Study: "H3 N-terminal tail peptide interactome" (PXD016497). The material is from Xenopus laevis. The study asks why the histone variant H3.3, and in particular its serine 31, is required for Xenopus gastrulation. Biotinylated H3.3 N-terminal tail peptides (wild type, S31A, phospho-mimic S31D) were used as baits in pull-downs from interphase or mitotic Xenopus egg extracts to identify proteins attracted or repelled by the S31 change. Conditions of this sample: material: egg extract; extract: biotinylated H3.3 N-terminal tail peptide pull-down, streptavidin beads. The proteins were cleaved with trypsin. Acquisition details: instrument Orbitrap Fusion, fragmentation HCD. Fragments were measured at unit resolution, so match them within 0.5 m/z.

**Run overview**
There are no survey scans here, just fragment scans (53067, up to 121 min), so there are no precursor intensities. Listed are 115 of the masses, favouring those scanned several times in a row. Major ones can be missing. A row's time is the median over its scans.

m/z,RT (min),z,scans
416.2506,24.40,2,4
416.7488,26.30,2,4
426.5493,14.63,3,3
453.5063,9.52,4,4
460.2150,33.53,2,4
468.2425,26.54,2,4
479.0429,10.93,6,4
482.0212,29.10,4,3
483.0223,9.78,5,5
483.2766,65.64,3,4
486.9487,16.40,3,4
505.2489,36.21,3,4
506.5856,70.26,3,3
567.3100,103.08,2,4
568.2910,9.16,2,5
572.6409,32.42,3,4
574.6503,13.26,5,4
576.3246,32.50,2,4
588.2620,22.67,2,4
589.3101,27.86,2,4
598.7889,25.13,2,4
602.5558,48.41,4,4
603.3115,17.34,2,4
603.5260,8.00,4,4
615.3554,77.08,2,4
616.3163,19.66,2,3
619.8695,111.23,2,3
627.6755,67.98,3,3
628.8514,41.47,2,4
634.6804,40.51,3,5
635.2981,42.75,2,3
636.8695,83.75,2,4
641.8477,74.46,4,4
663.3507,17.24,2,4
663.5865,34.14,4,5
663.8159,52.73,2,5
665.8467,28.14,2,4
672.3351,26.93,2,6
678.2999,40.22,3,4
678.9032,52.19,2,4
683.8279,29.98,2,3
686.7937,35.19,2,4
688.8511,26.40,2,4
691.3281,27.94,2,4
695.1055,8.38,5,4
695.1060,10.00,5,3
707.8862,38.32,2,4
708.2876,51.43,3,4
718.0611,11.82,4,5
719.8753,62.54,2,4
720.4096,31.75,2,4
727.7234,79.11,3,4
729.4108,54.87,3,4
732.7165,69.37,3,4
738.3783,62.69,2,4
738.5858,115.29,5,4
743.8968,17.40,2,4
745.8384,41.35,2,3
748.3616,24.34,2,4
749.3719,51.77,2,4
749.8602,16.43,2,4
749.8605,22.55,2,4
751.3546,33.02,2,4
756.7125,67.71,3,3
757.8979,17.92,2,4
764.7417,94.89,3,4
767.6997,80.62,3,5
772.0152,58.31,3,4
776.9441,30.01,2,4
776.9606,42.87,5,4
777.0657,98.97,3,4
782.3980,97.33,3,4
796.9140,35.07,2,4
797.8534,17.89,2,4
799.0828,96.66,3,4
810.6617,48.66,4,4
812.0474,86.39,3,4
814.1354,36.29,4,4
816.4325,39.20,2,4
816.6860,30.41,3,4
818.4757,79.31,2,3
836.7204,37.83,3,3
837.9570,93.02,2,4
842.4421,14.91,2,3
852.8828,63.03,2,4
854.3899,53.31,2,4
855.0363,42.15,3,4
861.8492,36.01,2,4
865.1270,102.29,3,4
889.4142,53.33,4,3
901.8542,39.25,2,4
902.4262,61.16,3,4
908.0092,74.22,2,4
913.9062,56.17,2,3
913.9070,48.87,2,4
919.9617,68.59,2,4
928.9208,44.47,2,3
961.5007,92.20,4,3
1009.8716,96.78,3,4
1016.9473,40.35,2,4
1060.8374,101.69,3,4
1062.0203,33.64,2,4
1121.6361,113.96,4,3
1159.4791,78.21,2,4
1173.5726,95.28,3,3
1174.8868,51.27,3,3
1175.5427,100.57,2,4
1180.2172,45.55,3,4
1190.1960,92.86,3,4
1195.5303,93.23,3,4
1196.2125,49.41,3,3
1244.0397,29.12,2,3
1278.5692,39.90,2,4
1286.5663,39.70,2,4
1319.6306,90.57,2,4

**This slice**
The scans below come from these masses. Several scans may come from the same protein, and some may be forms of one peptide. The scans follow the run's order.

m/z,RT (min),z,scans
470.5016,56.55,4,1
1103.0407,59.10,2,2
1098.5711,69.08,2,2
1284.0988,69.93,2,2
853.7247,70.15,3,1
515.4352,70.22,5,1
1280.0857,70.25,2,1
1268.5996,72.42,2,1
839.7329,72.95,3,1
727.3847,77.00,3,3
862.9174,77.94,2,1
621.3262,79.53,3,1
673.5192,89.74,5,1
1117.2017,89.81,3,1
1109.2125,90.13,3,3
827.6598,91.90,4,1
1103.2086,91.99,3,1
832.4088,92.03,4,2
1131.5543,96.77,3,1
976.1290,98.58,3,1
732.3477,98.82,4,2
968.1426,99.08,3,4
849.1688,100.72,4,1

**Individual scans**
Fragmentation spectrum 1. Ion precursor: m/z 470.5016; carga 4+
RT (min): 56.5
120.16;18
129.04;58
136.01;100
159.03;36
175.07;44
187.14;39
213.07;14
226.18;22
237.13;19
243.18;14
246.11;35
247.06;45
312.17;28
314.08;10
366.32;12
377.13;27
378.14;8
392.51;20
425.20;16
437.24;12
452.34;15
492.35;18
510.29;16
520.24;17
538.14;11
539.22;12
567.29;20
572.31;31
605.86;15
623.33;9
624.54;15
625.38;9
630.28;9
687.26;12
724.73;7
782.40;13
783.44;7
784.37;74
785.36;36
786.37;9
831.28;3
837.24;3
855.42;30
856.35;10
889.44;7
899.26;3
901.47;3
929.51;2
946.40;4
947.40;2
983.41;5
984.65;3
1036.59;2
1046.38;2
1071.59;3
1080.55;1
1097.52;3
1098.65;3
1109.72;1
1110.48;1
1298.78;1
Peak identities:
  175.07 y1
  312.17 y2
  425.20 y3
  213.07 y3++
  572.31 y4
  687.26 y5
  784.37 y6
  855.42 y7
  983.41 y8
  492.35 y8++
  1097.52 y9
  605.86 y10++
  782.40 b6
  437.24 b3-H2O
  538.14 b4-H2O
  539.22 b4-NH3 or b9-H2O++
  120.16 imm F
  136.01 imm Y
  783.44 b6 M+1
  785.36 y6 M+1
  856.35 y7 M+1
Shortlist: {"QYYTLLNKAPDFLHR": 0.99}

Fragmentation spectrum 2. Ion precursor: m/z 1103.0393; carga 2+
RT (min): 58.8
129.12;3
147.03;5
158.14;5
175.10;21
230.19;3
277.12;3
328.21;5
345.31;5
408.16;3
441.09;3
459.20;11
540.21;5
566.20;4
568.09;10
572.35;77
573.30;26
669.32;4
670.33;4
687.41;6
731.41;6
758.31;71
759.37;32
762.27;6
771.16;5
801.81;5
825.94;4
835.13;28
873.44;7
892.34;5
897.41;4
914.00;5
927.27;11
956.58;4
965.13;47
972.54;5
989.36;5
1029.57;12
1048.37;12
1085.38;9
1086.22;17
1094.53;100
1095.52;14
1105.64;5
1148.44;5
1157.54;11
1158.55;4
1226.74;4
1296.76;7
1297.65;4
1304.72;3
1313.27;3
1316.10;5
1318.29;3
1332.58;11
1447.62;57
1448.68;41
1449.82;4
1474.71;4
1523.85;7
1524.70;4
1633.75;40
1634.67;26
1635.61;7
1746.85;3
Peak identities:
  175.10 y1
  345.31 y3
  459.20 y4
  572.35 y5
  687.41 y6
  758.31 y7
  873.44 y8
  972.54 y9
  1157.54 y11
  835.13 y15++
  965.13 y17++
  277.12 b2
  408.16 b3
  892.34 b7
  1048.37 b8
  1332.58 b11
  1447.62 b12
  1633.75 b14
  1746.85 b15
  158.14 y1-NH3
  328.21 y3-NH3
  669.32 y6-H2O
  670.33 y6-NH3
  1296.76 y12-NH3
  1523.85 y14-NH3
  825.94 y15-H2O++
  762.27 b6-NH3
  1148.44 a9
  1029.57 y10 or y18++
  573.30 y5 M+1
  759.37 y7 M+1
  1297.65 y12-NH3 M+1
  1448.68 b12 M+1
  1524.70 y14-NH3 M+1
  1634.67 b14 M+1
Shortlist: {"FEMEQNLRQGVDADINGLR": 0.99}

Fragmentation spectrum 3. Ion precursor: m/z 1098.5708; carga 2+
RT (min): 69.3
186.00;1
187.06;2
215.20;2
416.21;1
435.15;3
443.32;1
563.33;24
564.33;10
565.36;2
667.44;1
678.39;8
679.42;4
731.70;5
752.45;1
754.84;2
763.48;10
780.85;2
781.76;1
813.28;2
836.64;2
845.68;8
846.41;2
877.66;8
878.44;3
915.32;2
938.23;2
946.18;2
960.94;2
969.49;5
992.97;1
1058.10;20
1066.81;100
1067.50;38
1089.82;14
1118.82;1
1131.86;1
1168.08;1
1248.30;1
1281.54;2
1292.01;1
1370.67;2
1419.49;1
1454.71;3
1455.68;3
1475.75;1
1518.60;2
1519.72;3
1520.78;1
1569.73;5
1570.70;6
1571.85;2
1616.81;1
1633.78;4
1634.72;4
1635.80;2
Peak identities:
  563.33 y4
  678.39 y5
  763.48 y12++
  877.66 y14++
  1518.60 b13
  1633.78 b14
  187.06 a2
  1089.82 precursor-H2O++
  564.33 y4 M+1
  679.42 y5 M+1
  1519.72 b13 M+1
  1634.72 b14 M+1
Shortlist: {"TLLDIDNTRM[+15.9949]TLDDFRIK": 0.90}

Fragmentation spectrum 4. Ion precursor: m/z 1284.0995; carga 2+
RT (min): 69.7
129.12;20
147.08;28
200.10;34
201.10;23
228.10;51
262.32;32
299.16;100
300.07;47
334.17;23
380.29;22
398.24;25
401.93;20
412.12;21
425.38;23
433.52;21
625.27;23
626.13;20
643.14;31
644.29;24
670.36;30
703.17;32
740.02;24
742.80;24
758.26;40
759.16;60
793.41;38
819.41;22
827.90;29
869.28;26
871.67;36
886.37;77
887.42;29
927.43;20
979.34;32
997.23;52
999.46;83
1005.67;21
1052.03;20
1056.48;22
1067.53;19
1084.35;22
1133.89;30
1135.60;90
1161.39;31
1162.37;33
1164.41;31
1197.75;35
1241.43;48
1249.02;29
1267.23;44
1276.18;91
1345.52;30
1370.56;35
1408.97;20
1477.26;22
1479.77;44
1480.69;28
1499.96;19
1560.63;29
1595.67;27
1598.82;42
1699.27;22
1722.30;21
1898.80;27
Peak identities:
  147.08 y1
  262.32 y2
  425.38 y3
  643.14 y4
  758.26 y5
  886.37 y6
  999.46 y7
  1241.43 y9
  1370.56 y10
  742.80 y11++
  1598.82 y12
  228.10 b2
  299.16 b3
  412.12 b4
  670.36 b6
  1084.35 b10
  1197.75 b11
  129.12 y1-H2O
  625.27 y4-H2O
  869.28 y6-NH3
  1067.53 b10-NH3
  200.10 a2
  1056.48 a10
  887.42 y6 M+1
Shortlist: {"VQALEEANNDLENKIQDW[+31.9898]YDK": 0.90}

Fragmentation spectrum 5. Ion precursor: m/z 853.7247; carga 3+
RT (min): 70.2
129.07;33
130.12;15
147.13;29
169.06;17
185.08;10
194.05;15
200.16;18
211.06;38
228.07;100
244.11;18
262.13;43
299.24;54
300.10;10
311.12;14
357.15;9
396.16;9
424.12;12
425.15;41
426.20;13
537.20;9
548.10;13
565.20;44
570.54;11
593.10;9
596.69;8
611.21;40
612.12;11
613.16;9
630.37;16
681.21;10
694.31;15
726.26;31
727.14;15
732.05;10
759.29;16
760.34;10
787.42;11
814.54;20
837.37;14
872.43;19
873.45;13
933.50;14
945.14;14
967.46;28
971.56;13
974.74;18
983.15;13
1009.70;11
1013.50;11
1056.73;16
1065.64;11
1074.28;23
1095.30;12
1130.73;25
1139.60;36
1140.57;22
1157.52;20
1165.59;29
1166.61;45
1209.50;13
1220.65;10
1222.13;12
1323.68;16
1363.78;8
Relative to scan 4, the neutral mass is about 8.03 Da lighter. The peaks in common include scan 4's b2, b3, y1, y2 and y3.
Peak identities:
  147.13 y1
  262.13 y2
  425.15 y3
  611.21 y4
  726.26 y5
  967.46 y7
  1209.50 y9
  1166.61 y19++
  228.07 b2
  299.24 b3
  129.07 y1-H2O
  244.11 y2-H2O
  1157.52 y19-H2O++
  211.06 b2-NH3
  200.16 a2
  837.37 b8-H2O or y6-NH3
  426.20 y3 M+1
  612.12 y4 M+1
  727.14 y5 M+1
Shortlist: {"VQALEEANNDLENKIQDWYDK with an aluminium ion in place of three protons (+23.958 Da) (unlocalised)": 0.90}

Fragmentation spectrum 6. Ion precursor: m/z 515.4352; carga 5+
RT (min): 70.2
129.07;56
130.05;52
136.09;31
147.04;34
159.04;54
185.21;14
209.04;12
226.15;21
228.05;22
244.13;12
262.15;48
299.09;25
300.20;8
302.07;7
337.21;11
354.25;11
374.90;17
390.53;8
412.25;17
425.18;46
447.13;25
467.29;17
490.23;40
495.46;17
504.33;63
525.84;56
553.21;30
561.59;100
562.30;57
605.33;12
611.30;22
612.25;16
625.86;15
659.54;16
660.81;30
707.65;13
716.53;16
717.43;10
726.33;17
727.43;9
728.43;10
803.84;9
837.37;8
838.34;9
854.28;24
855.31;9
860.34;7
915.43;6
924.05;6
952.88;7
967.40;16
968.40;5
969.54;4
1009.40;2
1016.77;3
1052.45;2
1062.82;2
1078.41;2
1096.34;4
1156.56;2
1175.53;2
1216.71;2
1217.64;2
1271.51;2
Peak identities: no assignments
Shortlist: unknown

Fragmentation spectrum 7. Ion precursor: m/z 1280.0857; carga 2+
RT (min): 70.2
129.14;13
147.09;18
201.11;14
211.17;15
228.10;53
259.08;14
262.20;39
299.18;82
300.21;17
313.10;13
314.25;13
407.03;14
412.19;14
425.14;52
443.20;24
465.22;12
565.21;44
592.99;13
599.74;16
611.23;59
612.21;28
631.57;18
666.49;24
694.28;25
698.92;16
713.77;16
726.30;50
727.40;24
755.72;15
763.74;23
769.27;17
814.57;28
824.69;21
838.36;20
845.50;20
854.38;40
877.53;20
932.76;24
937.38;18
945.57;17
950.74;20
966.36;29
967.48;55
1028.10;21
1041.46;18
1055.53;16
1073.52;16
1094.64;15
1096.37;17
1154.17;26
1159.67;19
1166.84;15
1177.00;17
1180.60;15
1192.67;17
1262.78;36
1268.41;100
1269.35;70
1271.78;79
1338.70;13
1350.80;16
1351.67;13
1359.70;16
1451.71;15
Same neutral mass as scan 5, in a different charge state and at about the same time. Recurring here: scan 5's b2, b3, y1, y2, y3, y4, y5 and y7.
Peak identities:
  147.09 y1
  262.20 y2
  425.14 y3
  611.23 y4
  726.30 y5
  854.38 y6
  967.48 y7
  1338.70 y10
  1451.71 y11
  945.57 y15++
  228.10 b2
  299.18 b3
  412.19 b4
  129.14 y1-H2O
  211.17 b2-NH3
  838.36 b8-NH3
  612.21 y4 M+1
  727.40 y5 M+1
Shortlist: {"VQALEEANNDLENKIQDWYDK with an aluminium ion in place of three protons (+23.958 Da); the site is not settled": 0.90}

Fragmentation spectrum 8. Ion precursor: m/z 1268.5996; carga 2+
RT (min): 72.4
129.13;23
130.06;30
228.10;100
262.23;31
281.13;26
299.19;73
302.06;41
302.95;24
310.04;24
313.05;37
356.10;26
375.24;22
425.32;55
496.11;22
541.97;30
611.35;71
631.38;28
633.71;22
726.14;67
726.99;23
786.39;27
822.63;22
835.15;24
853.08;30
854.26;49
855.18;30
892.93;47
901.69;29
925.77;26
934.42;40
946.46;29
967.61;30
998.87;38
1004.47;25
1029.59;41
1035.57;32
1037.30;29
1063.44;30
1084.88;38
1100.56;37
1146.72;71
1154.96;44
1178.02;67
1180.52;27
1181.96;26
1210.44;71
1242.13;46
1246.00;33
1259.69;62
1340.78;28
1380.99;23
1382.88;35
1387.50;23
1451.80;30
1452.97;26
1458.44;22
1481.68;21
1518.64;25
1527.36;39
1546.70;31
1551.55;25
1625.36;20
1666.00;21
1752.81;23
Compared with scan 5, the neutral mass is about 22.97 Da lighter. Recurring here: that scan's b2, b3, y2, y3, y4, y5 and y7. Moved by the same mass, divided by the ion's charge: scan 5's y19++ to 1154.96.
Peak identities:
  262.23 y2
  425.32 y3
  611.35 y4
  726.14 y5
  854.26 y6
  967.61 y7
  1210.44 y9
  934.42 y15++
  998.87 y16++
  1063.44 y17++
  1154.96 y19++
  228.10 b2
  299.19 b3
  129.13 y1-H2O
  130.06 y1-NH3
  281.13 b3-H2O
  1180.52 b11-NH3
  1551.55 b14-H2O
  1259.69 precursor-H2O++
  726.99 y5 M+1
  855.18 y6 M+1
Shortlist: {"VQALEEANNDLEN[+0.9840]KIQDWYDK": 0.85, "VQALEEANNDLENKIQ[+0.9840]DWYDK": 0.05}
The site of the modification is ambiguous.

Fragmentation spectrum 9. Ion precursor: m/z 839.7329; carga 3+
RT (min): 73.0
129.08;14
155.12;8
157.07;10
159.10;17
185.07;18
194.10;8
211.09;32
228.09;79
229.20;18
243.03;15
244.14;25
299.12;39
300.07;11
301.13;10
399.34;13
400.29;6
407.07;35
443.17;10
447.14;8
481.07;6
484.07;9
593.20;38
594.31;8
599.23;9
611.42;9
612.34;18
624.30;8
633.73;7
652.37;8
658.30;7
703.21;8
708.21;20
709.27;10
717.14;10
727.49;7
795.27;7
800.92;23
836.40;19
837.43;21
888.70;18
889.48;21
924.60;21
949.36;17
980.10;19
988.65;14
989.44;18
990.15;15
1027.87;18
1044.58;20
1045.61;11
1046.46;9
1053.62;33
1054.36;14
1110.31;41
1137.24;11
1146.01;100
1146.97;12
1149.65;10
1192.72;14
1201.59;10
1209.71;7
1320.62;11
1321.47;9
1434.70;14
Peak identities: no assignments
Shortlist: no peptide assigned

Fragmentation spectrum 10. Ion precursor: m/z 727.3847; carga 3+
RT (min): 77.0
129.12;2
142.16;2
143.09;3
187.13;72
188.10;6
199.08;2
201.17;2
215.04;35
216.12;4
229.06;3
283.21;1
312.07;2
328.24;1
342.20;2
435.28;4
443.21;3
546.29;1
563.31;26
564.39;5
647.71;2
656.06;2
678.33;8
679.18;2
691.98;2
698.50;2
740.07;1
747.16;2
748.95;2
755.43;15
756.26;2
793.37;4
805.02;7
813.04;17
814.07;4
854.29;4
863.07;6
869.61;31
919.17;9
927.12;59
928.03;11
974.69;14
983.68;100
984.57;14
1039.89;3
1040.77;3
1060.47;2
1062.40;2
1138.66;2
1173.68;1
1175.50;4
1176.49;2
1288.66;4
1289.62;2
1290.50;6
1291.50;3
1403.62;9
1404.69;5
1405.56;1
Relative to scan 3, this peptide measures about 15.99 Da lighter. Recurring here: that scan's y4 and y5. Shifted by that mass, divided by the ion's charge: that scan's y12++ to 755.43, y14++ to 869.61.
Peak identities:
  563.31 y4
  678.33 y5
  793.37 y6
  1138.66 y9
  647.71 y10++
  755.43 y12++
  813.04 y13++
  869.61 y14++
  927.12 y15++
  983.68 y16++
  1039.89 y17++
  215.04 b2
  443.21 b4
  974.69 y16-H2O++
  187.13 a2
  564.39 y4 M+1
  679.18 y5 M+1
Shortlist: {"TLLDIDNTRMTLDDFRIK": 0.99}

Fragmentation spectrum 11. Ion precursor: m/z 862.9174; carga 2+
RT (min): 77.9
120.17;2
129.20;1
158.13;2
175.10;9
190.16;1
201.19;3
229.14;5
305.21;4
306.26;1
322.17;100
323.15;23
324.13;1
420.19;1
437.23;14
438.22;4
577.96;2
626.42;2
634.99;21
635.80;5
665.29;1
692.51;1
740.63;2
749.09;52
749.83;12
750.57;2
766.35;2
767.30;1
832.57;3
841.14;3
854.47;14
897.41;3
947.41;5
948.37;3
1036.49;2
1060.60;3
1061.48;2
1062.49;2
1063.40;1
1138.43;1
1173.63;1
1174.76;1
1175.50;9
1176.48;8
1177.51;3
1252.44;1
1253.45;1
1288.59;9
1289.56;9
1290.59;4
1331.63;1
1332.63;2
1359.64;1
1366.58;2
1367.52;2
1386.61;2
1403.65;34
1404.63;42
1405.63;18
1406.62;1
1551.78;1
Peak identities:
  175.10 y1
  322.17 y2
  437.23 y3
  665.29 y5
  766.35 y6
  897.41 y7
  634.99 y10++
  749.09 y12++
  229.14 b2
  1060.60 b9
  1173.63 b10
  1288.59 b11
  1403.65 b12
  305.21 y2-NH3
  1366.58 y11-NH3
  201.19 a2
  120.17 imm F
  438.22 y3 M+1
  767.30 y6 M+1
  1061.48 b9 M+1
  1174.76 b10 M+1
  1367.52 y11-NH3 M+1
Shortlist: {"LDIDNTRMTLDDFR": 0.99}

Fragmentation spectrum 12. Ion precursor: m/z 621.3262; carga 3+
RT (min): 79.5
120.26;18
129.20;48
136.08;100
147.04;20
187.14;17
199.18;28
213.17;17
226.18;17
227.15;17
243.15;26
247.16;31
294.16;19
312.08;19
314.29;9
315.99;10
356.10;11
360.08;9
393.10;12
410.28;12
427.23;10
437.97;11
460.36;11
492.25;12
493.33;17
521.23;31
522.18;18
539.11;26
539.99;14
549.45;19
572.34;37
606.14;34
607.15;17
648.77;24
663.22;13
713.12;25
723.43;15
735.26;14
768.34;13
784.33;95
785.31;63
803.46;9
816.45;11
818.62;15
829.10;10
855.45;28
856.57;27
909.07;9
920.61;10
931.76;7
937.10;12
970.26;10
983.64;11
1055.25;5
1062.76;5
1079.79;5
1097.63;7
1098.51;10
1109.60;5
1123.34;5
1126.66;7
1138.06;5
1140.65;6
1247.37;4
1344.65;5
Against scan 1, the neutral mass is about 17.02 Da lighter. The peaks in common include scan 1's y2, y3++, y4, y6, y7, y8++, y9 and y10++.
Peak identities:
  312.08 y2
  213.17 y3++
  572.34 y4
  784.33 y6
  855.45 y7
  492.25 y8++
  1097.63 y9
  549.45 y9++
  606.14 y10++
  713.12 y12++
  437.97 b3
  539.11 b4
  294.16 y2-H2O
  521.23 b4-H2O
  247.16 a2
  136.08 imm Y
Shortlist: {"[-17.0265]-QYYTLLNKAPDFLHR": 0.99}

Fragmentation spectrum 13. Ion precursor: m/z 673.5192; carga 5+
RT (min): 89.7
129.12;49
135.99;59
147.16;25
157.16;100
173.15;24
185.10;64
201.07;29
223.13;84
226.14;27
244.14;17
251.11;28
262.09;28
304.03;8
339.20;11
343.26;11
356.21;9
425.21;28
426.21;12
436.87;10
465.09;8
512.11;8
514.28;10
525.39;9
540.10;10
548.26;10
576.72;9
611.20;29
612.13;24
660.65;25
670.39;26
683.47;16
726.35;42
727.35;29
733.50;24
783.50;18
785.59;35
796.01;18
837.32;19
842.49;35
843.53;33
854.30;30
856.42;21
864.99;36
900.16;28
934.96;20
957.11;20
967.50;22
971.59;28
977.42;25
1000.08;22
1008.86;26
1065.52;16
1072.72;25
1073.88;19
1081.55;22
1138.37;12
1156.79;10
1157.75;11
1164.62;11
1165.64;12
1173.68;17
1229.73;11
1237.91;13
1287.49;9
Against scan 4, the neutral mass is about 796.38 Da heavier. Recurring here: scan 4's y1, y2 and y3.
Peak identities:
  147.16 y1
  262.09 y2
  425.21 y3
  611.20 y4
  726.35 y5
  854.30 y6
  967.50 y7
  1081.55 y17++
  1173.68 y19++
  977.42 y24+++
  185.10 b2
  548.26 b5
  785.59 b14++
  842.49 b15++
  957.11 b17++
  129.12 y1-H2O
  837.32 y6-NH3
  1164.62 y19-H2O++
  157.16 a2
  244.14 a3 or y2-H2O
  135.99 imm Y
Shortlist: {"LASYLDKVQALEEANNDLENKIQDWYDK with a calcium ion in place of two protons (+37.947 Da); the site is not settled": 0.90}

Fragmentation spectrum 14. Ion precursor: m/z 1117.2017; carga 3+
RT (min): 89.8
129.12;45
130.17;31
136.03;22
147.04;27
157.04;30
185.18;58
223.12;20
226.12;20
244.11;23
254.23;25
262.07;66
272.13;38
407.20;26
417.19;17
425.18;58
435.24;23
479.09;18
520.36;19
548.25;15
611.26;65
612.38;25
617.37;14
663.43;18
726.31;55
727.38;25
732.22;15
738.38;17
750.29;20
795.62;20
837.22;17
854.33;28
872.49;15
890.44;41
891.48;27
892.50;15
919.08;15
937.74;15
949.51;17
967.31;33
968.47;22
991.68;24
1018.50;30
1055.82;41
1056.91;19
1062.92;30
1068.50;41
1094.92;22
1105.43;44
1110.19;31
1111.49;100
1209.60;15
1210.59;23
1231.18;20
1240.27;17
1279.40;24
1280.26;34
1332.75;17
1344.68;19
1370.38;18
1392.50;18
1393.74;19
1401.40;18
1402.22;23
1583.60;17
Peak identities: no assignments
Shortlist: none found

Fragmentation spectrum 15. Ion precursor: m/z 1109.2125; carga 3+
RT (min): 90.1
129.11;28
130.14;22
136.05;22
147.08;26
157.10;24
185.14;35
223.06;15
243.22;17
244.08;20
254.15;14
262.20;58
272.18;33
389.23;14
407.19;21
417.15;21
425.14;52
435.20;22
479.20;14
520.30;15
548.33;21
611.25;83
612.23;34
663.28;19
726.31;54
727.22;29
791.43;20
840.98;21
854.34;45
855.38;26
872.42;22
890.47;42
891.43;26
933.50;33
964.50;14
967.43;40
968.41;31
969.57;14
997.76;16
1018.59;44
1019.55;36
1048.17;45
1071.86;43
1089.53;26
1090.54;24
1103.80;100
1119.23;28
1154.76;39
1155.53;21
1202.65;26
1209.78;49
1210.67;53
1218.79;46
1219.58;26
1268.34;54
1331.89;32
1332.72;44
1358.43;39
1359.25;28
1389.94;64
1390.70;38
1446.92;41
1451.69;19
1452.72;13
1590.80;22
Against scan 13, the neutral mass is about 37.94 Da lighter. The peaks in common include scan 13's b5, y1, y2, y3, y4, y5, y6 and y7. Shifted by that mass, divided by the ion's charge: scan 13's y19++ to 1154.76, y24+++ to 964.50.
Peak identities:
  147.08 y1
  262.20 y2
  425.14 y3
  611.25 y4
  726.31 y5
  854.34 y6
  967.43 y7
  1451.69 y11
  840.98 y13++
  933.50 y15++
  997.76 y16++
  1119.23 y18++
  1154.76 y19++
  1218.79 y20++
  1268.34 y21++
  1389.94 y23++
  964.50 y24+++
  1048.17 y26+++
  1071.86 y27+++
  185.14 b2
  272.18 b3
  435.20 b4
  548.33 b5
  663.28 b6
  791.43 b7
  890.47 b8
  1018.59 b9
  1089.53 b10
  1202.65 b11
  1358.43 b24++
  129.11 y1-H2O
  254.15 b3-H2O
  417.15 b4-H2O
  157.10 a2
  520.30 a5
  244.08 y2-H2O or a3
  407.19 y3-H2O or a4
  872.42 b8-H2O or b16-NH3++
  1331.89 y22++ or b12
  136.05 imm Y
  612.23 y4 M+1
  727.22 y5 M+1
  855.38 y6 M+1
  891.43 b8 M+1
  968.41 y7 M+1
  1019.55 b9 M+1
  1452.72 y11 M+1
Shortlist: {"LASYLDKVQALEEANNDLENKIQDWYDK": 0.99}

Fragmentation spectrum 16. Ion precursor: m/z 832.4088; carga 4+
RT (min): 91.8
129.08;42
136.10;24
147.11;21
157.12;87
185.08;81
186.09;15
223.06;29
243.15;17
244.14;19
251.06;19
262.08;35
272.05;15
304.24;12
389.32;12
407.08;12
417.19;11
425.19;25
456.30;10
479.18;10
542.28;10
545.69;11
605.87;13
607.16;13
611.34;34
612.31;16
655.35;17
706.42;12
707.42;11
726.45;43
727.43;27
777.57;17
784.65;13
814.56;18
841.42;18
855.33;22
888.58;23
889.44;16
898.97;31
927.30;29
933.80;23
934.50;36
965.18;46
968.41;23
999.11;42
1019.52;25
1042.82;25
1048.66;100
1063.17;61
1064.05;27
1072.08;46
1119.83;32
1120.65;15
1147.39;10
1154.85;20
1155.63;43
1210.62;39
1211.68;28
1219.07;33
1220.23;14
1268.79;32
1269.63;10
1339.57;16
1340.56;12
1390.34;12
Relative to scan 15, the neutral mass is about 0.99 Da heavier. Recurring here: scan 15's y13++, y15++, y19++, y20++, y21++, y23++, y26+++ and y27+++.
Peak identities:
  147.11 y1
  262.08 y2
  425.19 y3
  611.34 y4
  726.45 y5
  855.33 y6
  968.41 y7
  1210.62 y9
  605.87 y9++
  1339.57 y10
  784.65 y12++
  841.42 y13++
  933.80 y15++
  1063.17 y17++
  1119.83 y18++
  1154.85 y19++
  1219.07 y20++
  1268.79 y21++
  1390.34 y23++
  927.30 y23+++
  965.18 y24+++
  1019.52 y25+++
  1048.66 y26+++
  1072.08 y27+++
  185.08 b2
  272.05 b3
  545.69 b10++
  129.08 y1-H2O
  417.19 b4-H2O
  814.56 b15-H2O++
  157.12 a2
  244.14 a3 or y2-H2O
  136.10 imm Y
  612.31 y4 M+1
  1211.68 y9 M+1
  1340.56 y10 M+1
Shortlist: {"LASYLDKVQALEEANNDLENKIQ[+0.9840]DWYDK": 0.90}

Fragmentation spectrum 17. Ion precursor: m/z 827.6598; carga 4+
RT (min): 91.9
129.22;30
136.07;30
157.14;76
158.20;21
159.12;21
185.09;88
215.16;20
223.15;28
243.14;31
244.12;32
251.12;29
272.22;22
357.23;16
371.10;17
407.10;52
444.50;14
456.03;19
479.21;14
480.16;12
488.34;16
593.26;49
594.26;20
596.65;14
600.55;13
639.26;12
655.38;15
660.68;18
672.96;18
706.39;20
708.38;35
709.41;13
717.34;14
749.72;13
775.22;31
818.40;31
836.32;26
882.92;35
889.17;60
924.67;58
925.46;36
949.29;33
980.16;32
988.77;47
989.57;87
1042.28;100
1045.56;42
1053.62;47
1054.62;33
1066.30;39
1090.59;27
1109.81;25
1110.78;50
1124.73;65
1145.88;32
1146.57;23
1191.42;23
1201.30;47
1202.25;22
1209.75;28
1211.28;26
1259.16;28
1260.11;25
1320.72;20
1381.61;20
Compared with scan 15, this peptide measures about 18.01 Da lighter. The peaks in common include that scan's b2 and b3. Moved by the same mass: scan 15's y2 to 244.12, y3 to 407.10, y4 to 593.26, y5 to 708.38, y6 to 836.32.
Peak identities:
  244.12 y2
  407.10 y3
  593.26 y4
  708.38 y5
  836.32 y6
  949.29 y7
  1191.42 y9
  1320.72 y10
  717.34 y11++
  889.17 y14++
  924.67 y15++
  988.77 y16++
  1053.62 y17++
  1109.81 y18++
  1145.88 y19++
  1209.75 y20++
  1259.16 y21++
  185.09 b2
  272.22 b3
  157.14 a2
  136.07 imm Y
  159.12 imm W
  594.26 y4 M+1
  709.41 y5 M+1
Shortlist: {"LASYLDKVQALEEANNDLENKIQDWYD[-18.0106]K": 0.85}

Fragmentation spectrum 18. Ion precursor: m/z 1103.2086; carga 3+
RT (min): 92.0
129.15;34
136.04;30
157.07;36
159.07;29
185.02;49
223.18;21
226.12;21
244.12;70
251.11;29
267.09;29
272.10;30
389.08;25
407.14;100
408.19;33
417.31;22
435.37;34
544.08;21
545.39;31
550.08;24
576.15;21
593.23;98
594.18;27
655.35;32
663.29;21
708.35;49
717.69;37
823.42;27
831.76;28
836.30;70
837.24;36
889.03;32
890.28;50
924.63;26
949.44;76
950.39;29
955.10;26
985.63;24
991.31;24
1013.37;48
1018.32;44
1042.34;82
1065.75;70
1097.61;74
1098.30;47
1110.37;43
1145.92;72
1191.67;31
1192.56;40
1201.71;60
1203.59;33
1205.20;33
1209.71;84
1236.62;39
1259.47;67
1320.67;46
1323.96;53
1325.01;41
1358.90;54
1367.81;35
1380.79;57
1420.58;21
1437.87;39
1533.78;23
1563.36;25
Same neutral mass as scan 17, at another charge and at about the same time. Shared peaks include that scan's y7, y9, y10, y14++, y15++, y19++, y20++ and y21++.
Peak identities:
  244.12 y2
  407.14 y3
  593.23 y4
  708.35 y5
  836.30 y6
  949.44 y7
  1191.67 y9
  1320.67 y10
  831.76 y13++
  889.03 y14++
  924.63 y15++
  1110.37 y18++
  1145.92 y19++
  1209.71 y20++
  1259.47 y21++
  1380.79 y23++
  1065.75 y27+++
  185.02 b2
  272.10 b3
  435.37 b4
  663.29 b6
  890.28 b8
  1018.32 b9
  545.39 b10++
  823.42 b15++
  1236.62 b22++
  129.15 y1-H2O
  226.12 y2-H2O
  389.08 y3-H2O
  576.15 y4-NH3
  417.31 b4-H2O
  985.63 b18-H2O++
  157.07 a2
  136.04 imm Y
  159.07 imm W
  408.19 y3 M+1
  594.18 y4 M+1
  837.24 y6 M+1
  950.39 y7 M+1
Shortlist: {"LASYLDKVQALEEANNDLENKIQDWYD[-18.0106]K": 0.90}

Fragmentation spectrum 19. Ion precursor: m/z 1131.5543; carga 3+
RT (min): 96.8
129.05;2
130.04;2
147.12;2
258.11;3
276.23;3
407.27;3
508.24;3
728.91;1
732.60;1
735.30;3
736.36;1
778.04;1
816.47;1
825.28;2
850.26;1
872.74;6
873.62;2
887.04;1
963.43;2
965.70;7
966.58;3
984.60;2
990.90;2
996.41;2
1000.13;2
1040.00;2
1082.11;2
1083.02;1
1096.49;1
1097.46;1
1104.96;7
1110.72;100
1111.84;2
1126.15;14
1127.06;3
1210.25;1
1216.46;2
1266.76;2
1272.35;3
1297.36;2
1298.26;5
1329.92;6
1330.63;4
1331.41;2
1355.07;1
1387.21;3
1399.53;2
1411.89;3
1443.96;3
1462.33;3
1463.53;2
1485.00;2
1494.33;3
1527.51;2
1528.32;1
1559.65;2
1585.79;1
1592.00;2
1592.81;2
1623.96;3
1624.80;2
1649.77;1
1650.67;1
Peak identities:
  147.12 y1
  276.23 y2
  407.27 y3
  508.24 y4
  735.30 y6
  872.74 y15++
  965.70 y17++
  1649.77 b14
  1272.35 b22++
  1329.92 b23++
  996.41 b26+++
  129.05 y1-H2O
  258.11 y2-H2O
  1411.89 y25-H2O++
  1330.63 b11-H2O
  736.36 y6 M+1
  1650.67 b14 M+1
Shortlist: {"FEM[+15.9949]EQNLRQGVDADINGLRQVLDNLTMEK": 0.90}

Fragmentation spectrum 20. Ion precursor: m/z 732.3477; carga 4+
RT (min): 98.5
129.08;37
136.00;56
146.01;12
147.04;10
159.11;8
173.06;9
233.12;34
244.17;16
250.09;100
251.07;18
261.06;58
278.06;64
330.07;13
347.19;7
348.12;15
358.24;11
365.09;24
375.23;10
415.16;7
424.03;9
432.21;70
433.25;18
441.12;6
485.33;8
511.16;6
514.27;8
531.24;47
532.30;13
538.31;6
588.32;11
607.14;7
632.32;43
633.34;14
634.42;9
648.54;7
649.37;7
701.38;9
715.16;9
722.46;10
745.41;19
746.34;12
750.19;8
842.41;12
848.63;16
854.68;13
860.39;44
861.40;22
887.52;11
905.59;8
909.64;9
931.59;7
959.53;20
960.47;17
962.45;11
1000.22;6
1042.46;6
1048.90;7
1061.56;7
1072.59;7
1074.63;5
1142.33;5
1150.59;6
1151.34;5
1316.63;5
Peak identities:
  147.04 y1
  261.06 y2
  375.23 y3
  432.21 y4
  531.24 y5
  632.32 y6
  745.41 y7
  860.39 y8
  959.53 y9
  1072.59 y10
  722.46 y13++
  848.63 y15++
  962.45 y17++
  278.06 b2
  365.09 b3
  129.08 y1-H2O
  244.17 y2-NH3
  415.16 y4-NH3
  514.27 y5-NH3
  842.41 y8-H2O
  649.37 y12-H2O++
  347.19 b3-H2O
  348.12 b3-NH3
  607.14 b5-H2O
  250.09 a2
  854.68 y22+++ or b14-H2O++
  136.00 imm Y
  433.25 y4 M+1
  532.30 y5 M+1
  633.34 y6 M+1
  861.40 y8 M+1
Shortlist: {"NYSPYYNTIDDLKDQIVDLTVGNNK, carrying an aluminium ion in place of three protons (+23.958 Da) at an undetermined site": 0.90}

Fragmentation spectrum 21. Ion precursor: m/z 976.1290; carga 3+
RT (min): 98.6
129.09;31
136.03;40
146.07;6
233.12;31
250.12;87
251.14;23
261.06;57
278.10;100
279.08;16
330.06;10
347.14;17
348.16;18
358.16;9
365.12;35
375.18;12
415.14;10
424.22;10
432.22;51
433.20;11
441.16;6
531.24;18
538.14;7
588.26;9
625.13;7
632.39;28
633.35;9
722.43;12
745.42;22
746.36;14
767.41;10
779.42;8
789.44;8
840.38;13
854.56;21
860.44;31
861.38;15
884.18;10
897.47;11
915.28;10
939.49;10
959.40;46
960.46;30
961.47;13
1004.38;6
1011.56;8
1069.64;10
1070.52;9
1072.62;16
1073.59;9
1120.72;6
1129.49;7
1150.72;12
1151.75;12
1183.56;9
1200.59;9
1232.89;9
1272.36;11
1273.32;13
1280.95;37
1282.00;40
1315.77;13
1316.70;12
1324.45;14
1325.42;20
The same neutral mass as scan 20, at another charge and at about the same time. A modification may sit on another residue here, which would move the fragments between the two sites. Recurring here: that scan's y4, y5, y6, y7, y8, y9, y10 and y13++.
Peak identities:
  261.06 y2
  375.18 y3
  432.22 y4
  531.24 y5
  632.39 y6
  745.42 y7
  860.44 y8
  959.40 y9
  1072.62 y10
  1200.59 y11
  1315.77 y12
  722.43 y13++
  779.42 y14++
  1151.75 y20++
  1282.00 y22++
  1325.42 y23++
  278.10 b2
  365.12 b3
  625.13 b5
  129.09 y1-H2O
  358.16 y3-NH3
  415.14 y4-NH3
  1183.56 y11-NH3
  347.14 b3-H2O
  348.16 b3-NH3
  250.12 a2
  136.03 imm Y
  433.20 y4 M+1
  633.35 y6 M+1
  746.36 y7 M+1
  861.38 y8 M+1
  960.46 y9 M+1
  1073.59 y10 M+1
  1316.70 y12 M+1
Shortlist: {"NYSPYYNTIDDLKDQIVDLTVGNNK, carrying an aluminium ion in place of three protons (+23.958 Da) at an undetermined site": 0.90}

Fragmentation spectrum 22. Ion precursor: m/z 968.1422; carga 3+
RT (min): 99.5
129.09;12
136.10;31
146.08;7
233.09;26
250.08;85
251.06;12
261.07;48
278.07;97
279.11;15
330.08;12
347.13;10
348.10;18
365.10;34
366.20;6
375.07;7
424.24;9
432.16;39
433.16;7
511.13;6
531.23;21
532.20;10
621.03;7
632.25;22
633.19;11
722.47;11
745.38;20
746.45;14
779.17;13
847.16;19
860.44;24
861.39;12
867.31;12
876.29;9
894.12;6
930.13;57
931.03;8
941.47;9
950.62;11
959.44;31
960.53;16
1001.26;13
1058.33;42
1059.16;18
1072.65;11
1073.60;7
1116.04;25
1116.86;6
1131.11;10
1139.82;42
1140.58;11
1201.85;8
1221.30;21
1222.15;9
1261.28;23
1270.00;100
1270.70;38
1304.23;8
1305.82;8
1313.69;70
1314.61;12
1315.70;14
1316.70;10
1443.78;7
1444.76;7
Compared with scan 20, the neutral mass is about 23.96 Da lighter. The peaks in common include scan 20's y4, y5, y6, y7, y8, y9, y10 and y13++. Moved by the same mass, divided by the ion's charge: that scan's y17++ to 950.62.
Peak identities:
  261.07 y2
  375.07 y3
  432.16 y4
  531.23 y5
  632.25 y6
  745.38 y7
  860.44 y8
  959.44 y9
  1072.65 y10
  1315.70 y12
  1443.78 y13
  722.47 y13++
  779.17 y14++
  894.12 y16++
  950.62 y17++
  1001.26 y18++
  1058.33 y19++
  1139.82 y20++
  1221.30 y21++
  1270.00 y22++
  930.13 y24+++
  278.07 b2
  365.10 b3
  129.09 y1-H2O
  1304.23 y23-H2O++
  347.13 b3-H2O
  348.10 b3-NH3
  250.08 a2
  941.47 y9-H2O or y17-H2O++
  136.10 imm Y
  366.20 b3 M+1
  433.16 y4 M+1
  532.20 y5 M+1
  633.19 y6 M+1
  861.39 y8 M+1
  960.53 y9 M+1
  1073.60 y10 M+1
  1316.70 y12 M+1
  1444.76 y13 M+1
Shortlist: {"NYSPYYNTIDDLKDQIVDLTVGNNK": 0.99}

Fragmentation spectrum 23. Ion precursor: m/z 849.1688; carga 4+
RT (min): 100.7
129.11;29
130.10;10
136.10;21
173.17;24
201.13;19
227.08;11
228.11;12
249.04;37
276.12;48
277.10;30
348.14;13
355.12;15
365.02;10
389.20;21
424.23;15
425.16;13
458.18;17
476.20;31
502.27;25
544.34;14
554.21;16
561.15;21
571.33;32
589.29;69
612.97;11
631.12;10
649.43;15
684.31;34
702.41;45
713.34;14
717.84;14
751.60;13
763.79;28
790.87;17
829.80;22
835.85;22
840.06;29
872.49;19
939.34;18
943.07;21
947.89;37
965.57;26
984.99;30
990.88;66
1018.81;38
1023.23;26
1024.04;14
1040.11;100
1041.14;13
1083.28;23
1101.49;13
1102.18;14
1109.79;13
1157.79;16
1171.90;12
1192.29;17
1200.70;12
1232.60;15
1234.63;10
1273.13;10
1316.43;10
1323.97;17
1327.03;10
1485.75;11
Peak identities:
  276.12 y2
  544.34 y14+++
  872.49 y15++
  965.57 y17++
  1023.23 y18++
  947.89 y25+++
  990.88 y26+++
  424.23 b3
  939.34 b16++
  1102.18 b19++
  1040.11 b27+++
  129.11 y1-H2O
  389.20 y3-H2O
  1232.60 b10-NH3
  249.04 a2
Shortlist: {"FEM[+15.9949]EQNLRQGVDADINGLRQVLDNLTMEK at M+1": 0.40, "FEM[+15.9949]EQNLRQGVDADIN[+0.9840]GLRQVLDNLTMEK": 0.10, "FEM[+15.9949]EQN[+0.9840]LRQGVDADINGLRQVLDNLTMEK": 0.05, "FEM[+15.9949]EQNLRQ[+0.9840]GVDADINGLRQVLDNLTMEK": 0.05}

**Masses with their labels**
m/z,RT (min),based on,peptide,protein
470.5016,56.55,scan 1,QYYTLLNKAPDFLHR,g3bp2.L
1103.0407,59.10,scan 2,FEMEQNLRQGVDADINGLR,"KRT9 of Homo sapiens (or a close relative), a contaminant"
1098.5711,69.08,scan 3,TLLDIDNTRM[+15.9949]TLDDFRIK,"KRT9 of Homo sapiens (or a close relative), a contaminant"
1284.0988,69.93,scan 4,VQALEEANNDLENKIQDW[+31.9898]YDK,"KRT9 of Homo sapiens (or a close relative), a contaminant"
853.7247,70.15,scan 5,"VQALEEANNDLENKIQDWYDK, carrying an aluminium ion in place of three protons (+23.958 Da) at an undetermined site","KRT9 of Homo sapiens (or a close relative), a contaminant"
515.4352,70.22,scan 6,unlabelled,-
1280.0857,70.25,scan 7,VQALEEANNDLENKIQDWYDK with an aluminium ion in place of three protons (+23.958 Da); the site is not settled,"KRT9 of Homo sapiens (or a close relative), a contaminant"
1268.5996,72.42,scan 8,VQALEEANNDLEN[+0.9840]KIQDWYDK (site uncertain),"KRT9 of Homo sapiens (or a close relative), a contaminant"
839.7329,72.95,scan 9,unlabelled,-
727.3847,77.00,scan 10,TLLDIDNTRMTLDDFRIK,"KRT9 of Homo sapiens (or a close relative), a contaminant"
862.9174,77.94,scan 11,LDIDNTRMTLDDFR,"KRT9 of Homo sapiens (or a close relative), a contaminant"
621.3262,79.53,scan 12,[-17.0265]-QYYTLLNKAPDFLHR,g3bp2.L
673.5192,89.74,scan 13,"LASYLDKVQALEEANNDLENKIQDWYDK and a calcium ion in place of two protons (+37.947 Da), position not fixed by the fragments","KRT9 of Homo sapiens (or a close relative), a contaminant"
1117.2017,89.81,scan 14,unlabelled,-
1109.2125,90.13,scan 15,LASYLDKVQALEEANNDLENKIQDWYDK,"KRT9 of Homo sapiens (or a close relative), a contaminant"
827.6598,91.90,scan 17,LASYLDKVQALEEANNDLENKIQDWYD[-18.0106]K,"KRT9 of Homo sapiens (or a close relative), a contaminant"
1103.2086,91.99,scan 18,LASYLDKVQALEEANNDLENKIQDWYD[-18.0106]K,"KRT9 of Homo sapiens (or a close relative), a contaminant"
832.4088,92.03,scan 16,LASYLDKVQALEEANNDLENKIQ[+0.9840]DWYDK,"KRT9 of Homo sapiens (or a close relative), a contaminant"
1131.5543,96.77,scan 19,FEM[+15.9949]EQNLRQGVDADINGLRQVLDNLTMEK,"KRT9 of Homo sapiens (or a close relative), a contaminant"
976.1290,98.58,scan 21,NYSPYYNTIDDLKDQIVDLTVGNNK + an aluminium ion in place of three protons (+23.958 Da) (site open),"KRT9 of Homo sapiens (or a close relative), a contaminant"
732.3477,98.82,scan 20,NYSPYYNTIDDLKDQIVDLTVGNNK + an aluminium ion in place of three protons (+23.958 Da) (site open),"KRT9 of Homo sapiens (or a close relative), a contaminant"
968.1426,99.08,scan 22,NYSPYYNTIDDLKDQIVDLTVGNNK,"KRT9 of Homo sapiens (or a close relative), a contaminant"
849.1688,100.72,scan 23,FEM[+15.9949]EQNLRQGVDADINGLRQVLDNLTMEK at M+1 (only a guess),"KRT9 of Homo sapiens (or a close relative), a contaminant, if the peptide is right"

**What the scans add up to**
- Scans 2, 3, 4, 5, 7, 8, 10, 11, 13, 15, 16, 17, 18, 19, 20, 21 and 22: 7 peptides of Keratin, type I cytoskeletal 9 (KRT9, P35527, Homo sapiens), a common contaminant. These scans cover residues 164-191 and 200-271 of its 623 residues. Scan 23 may belong here too.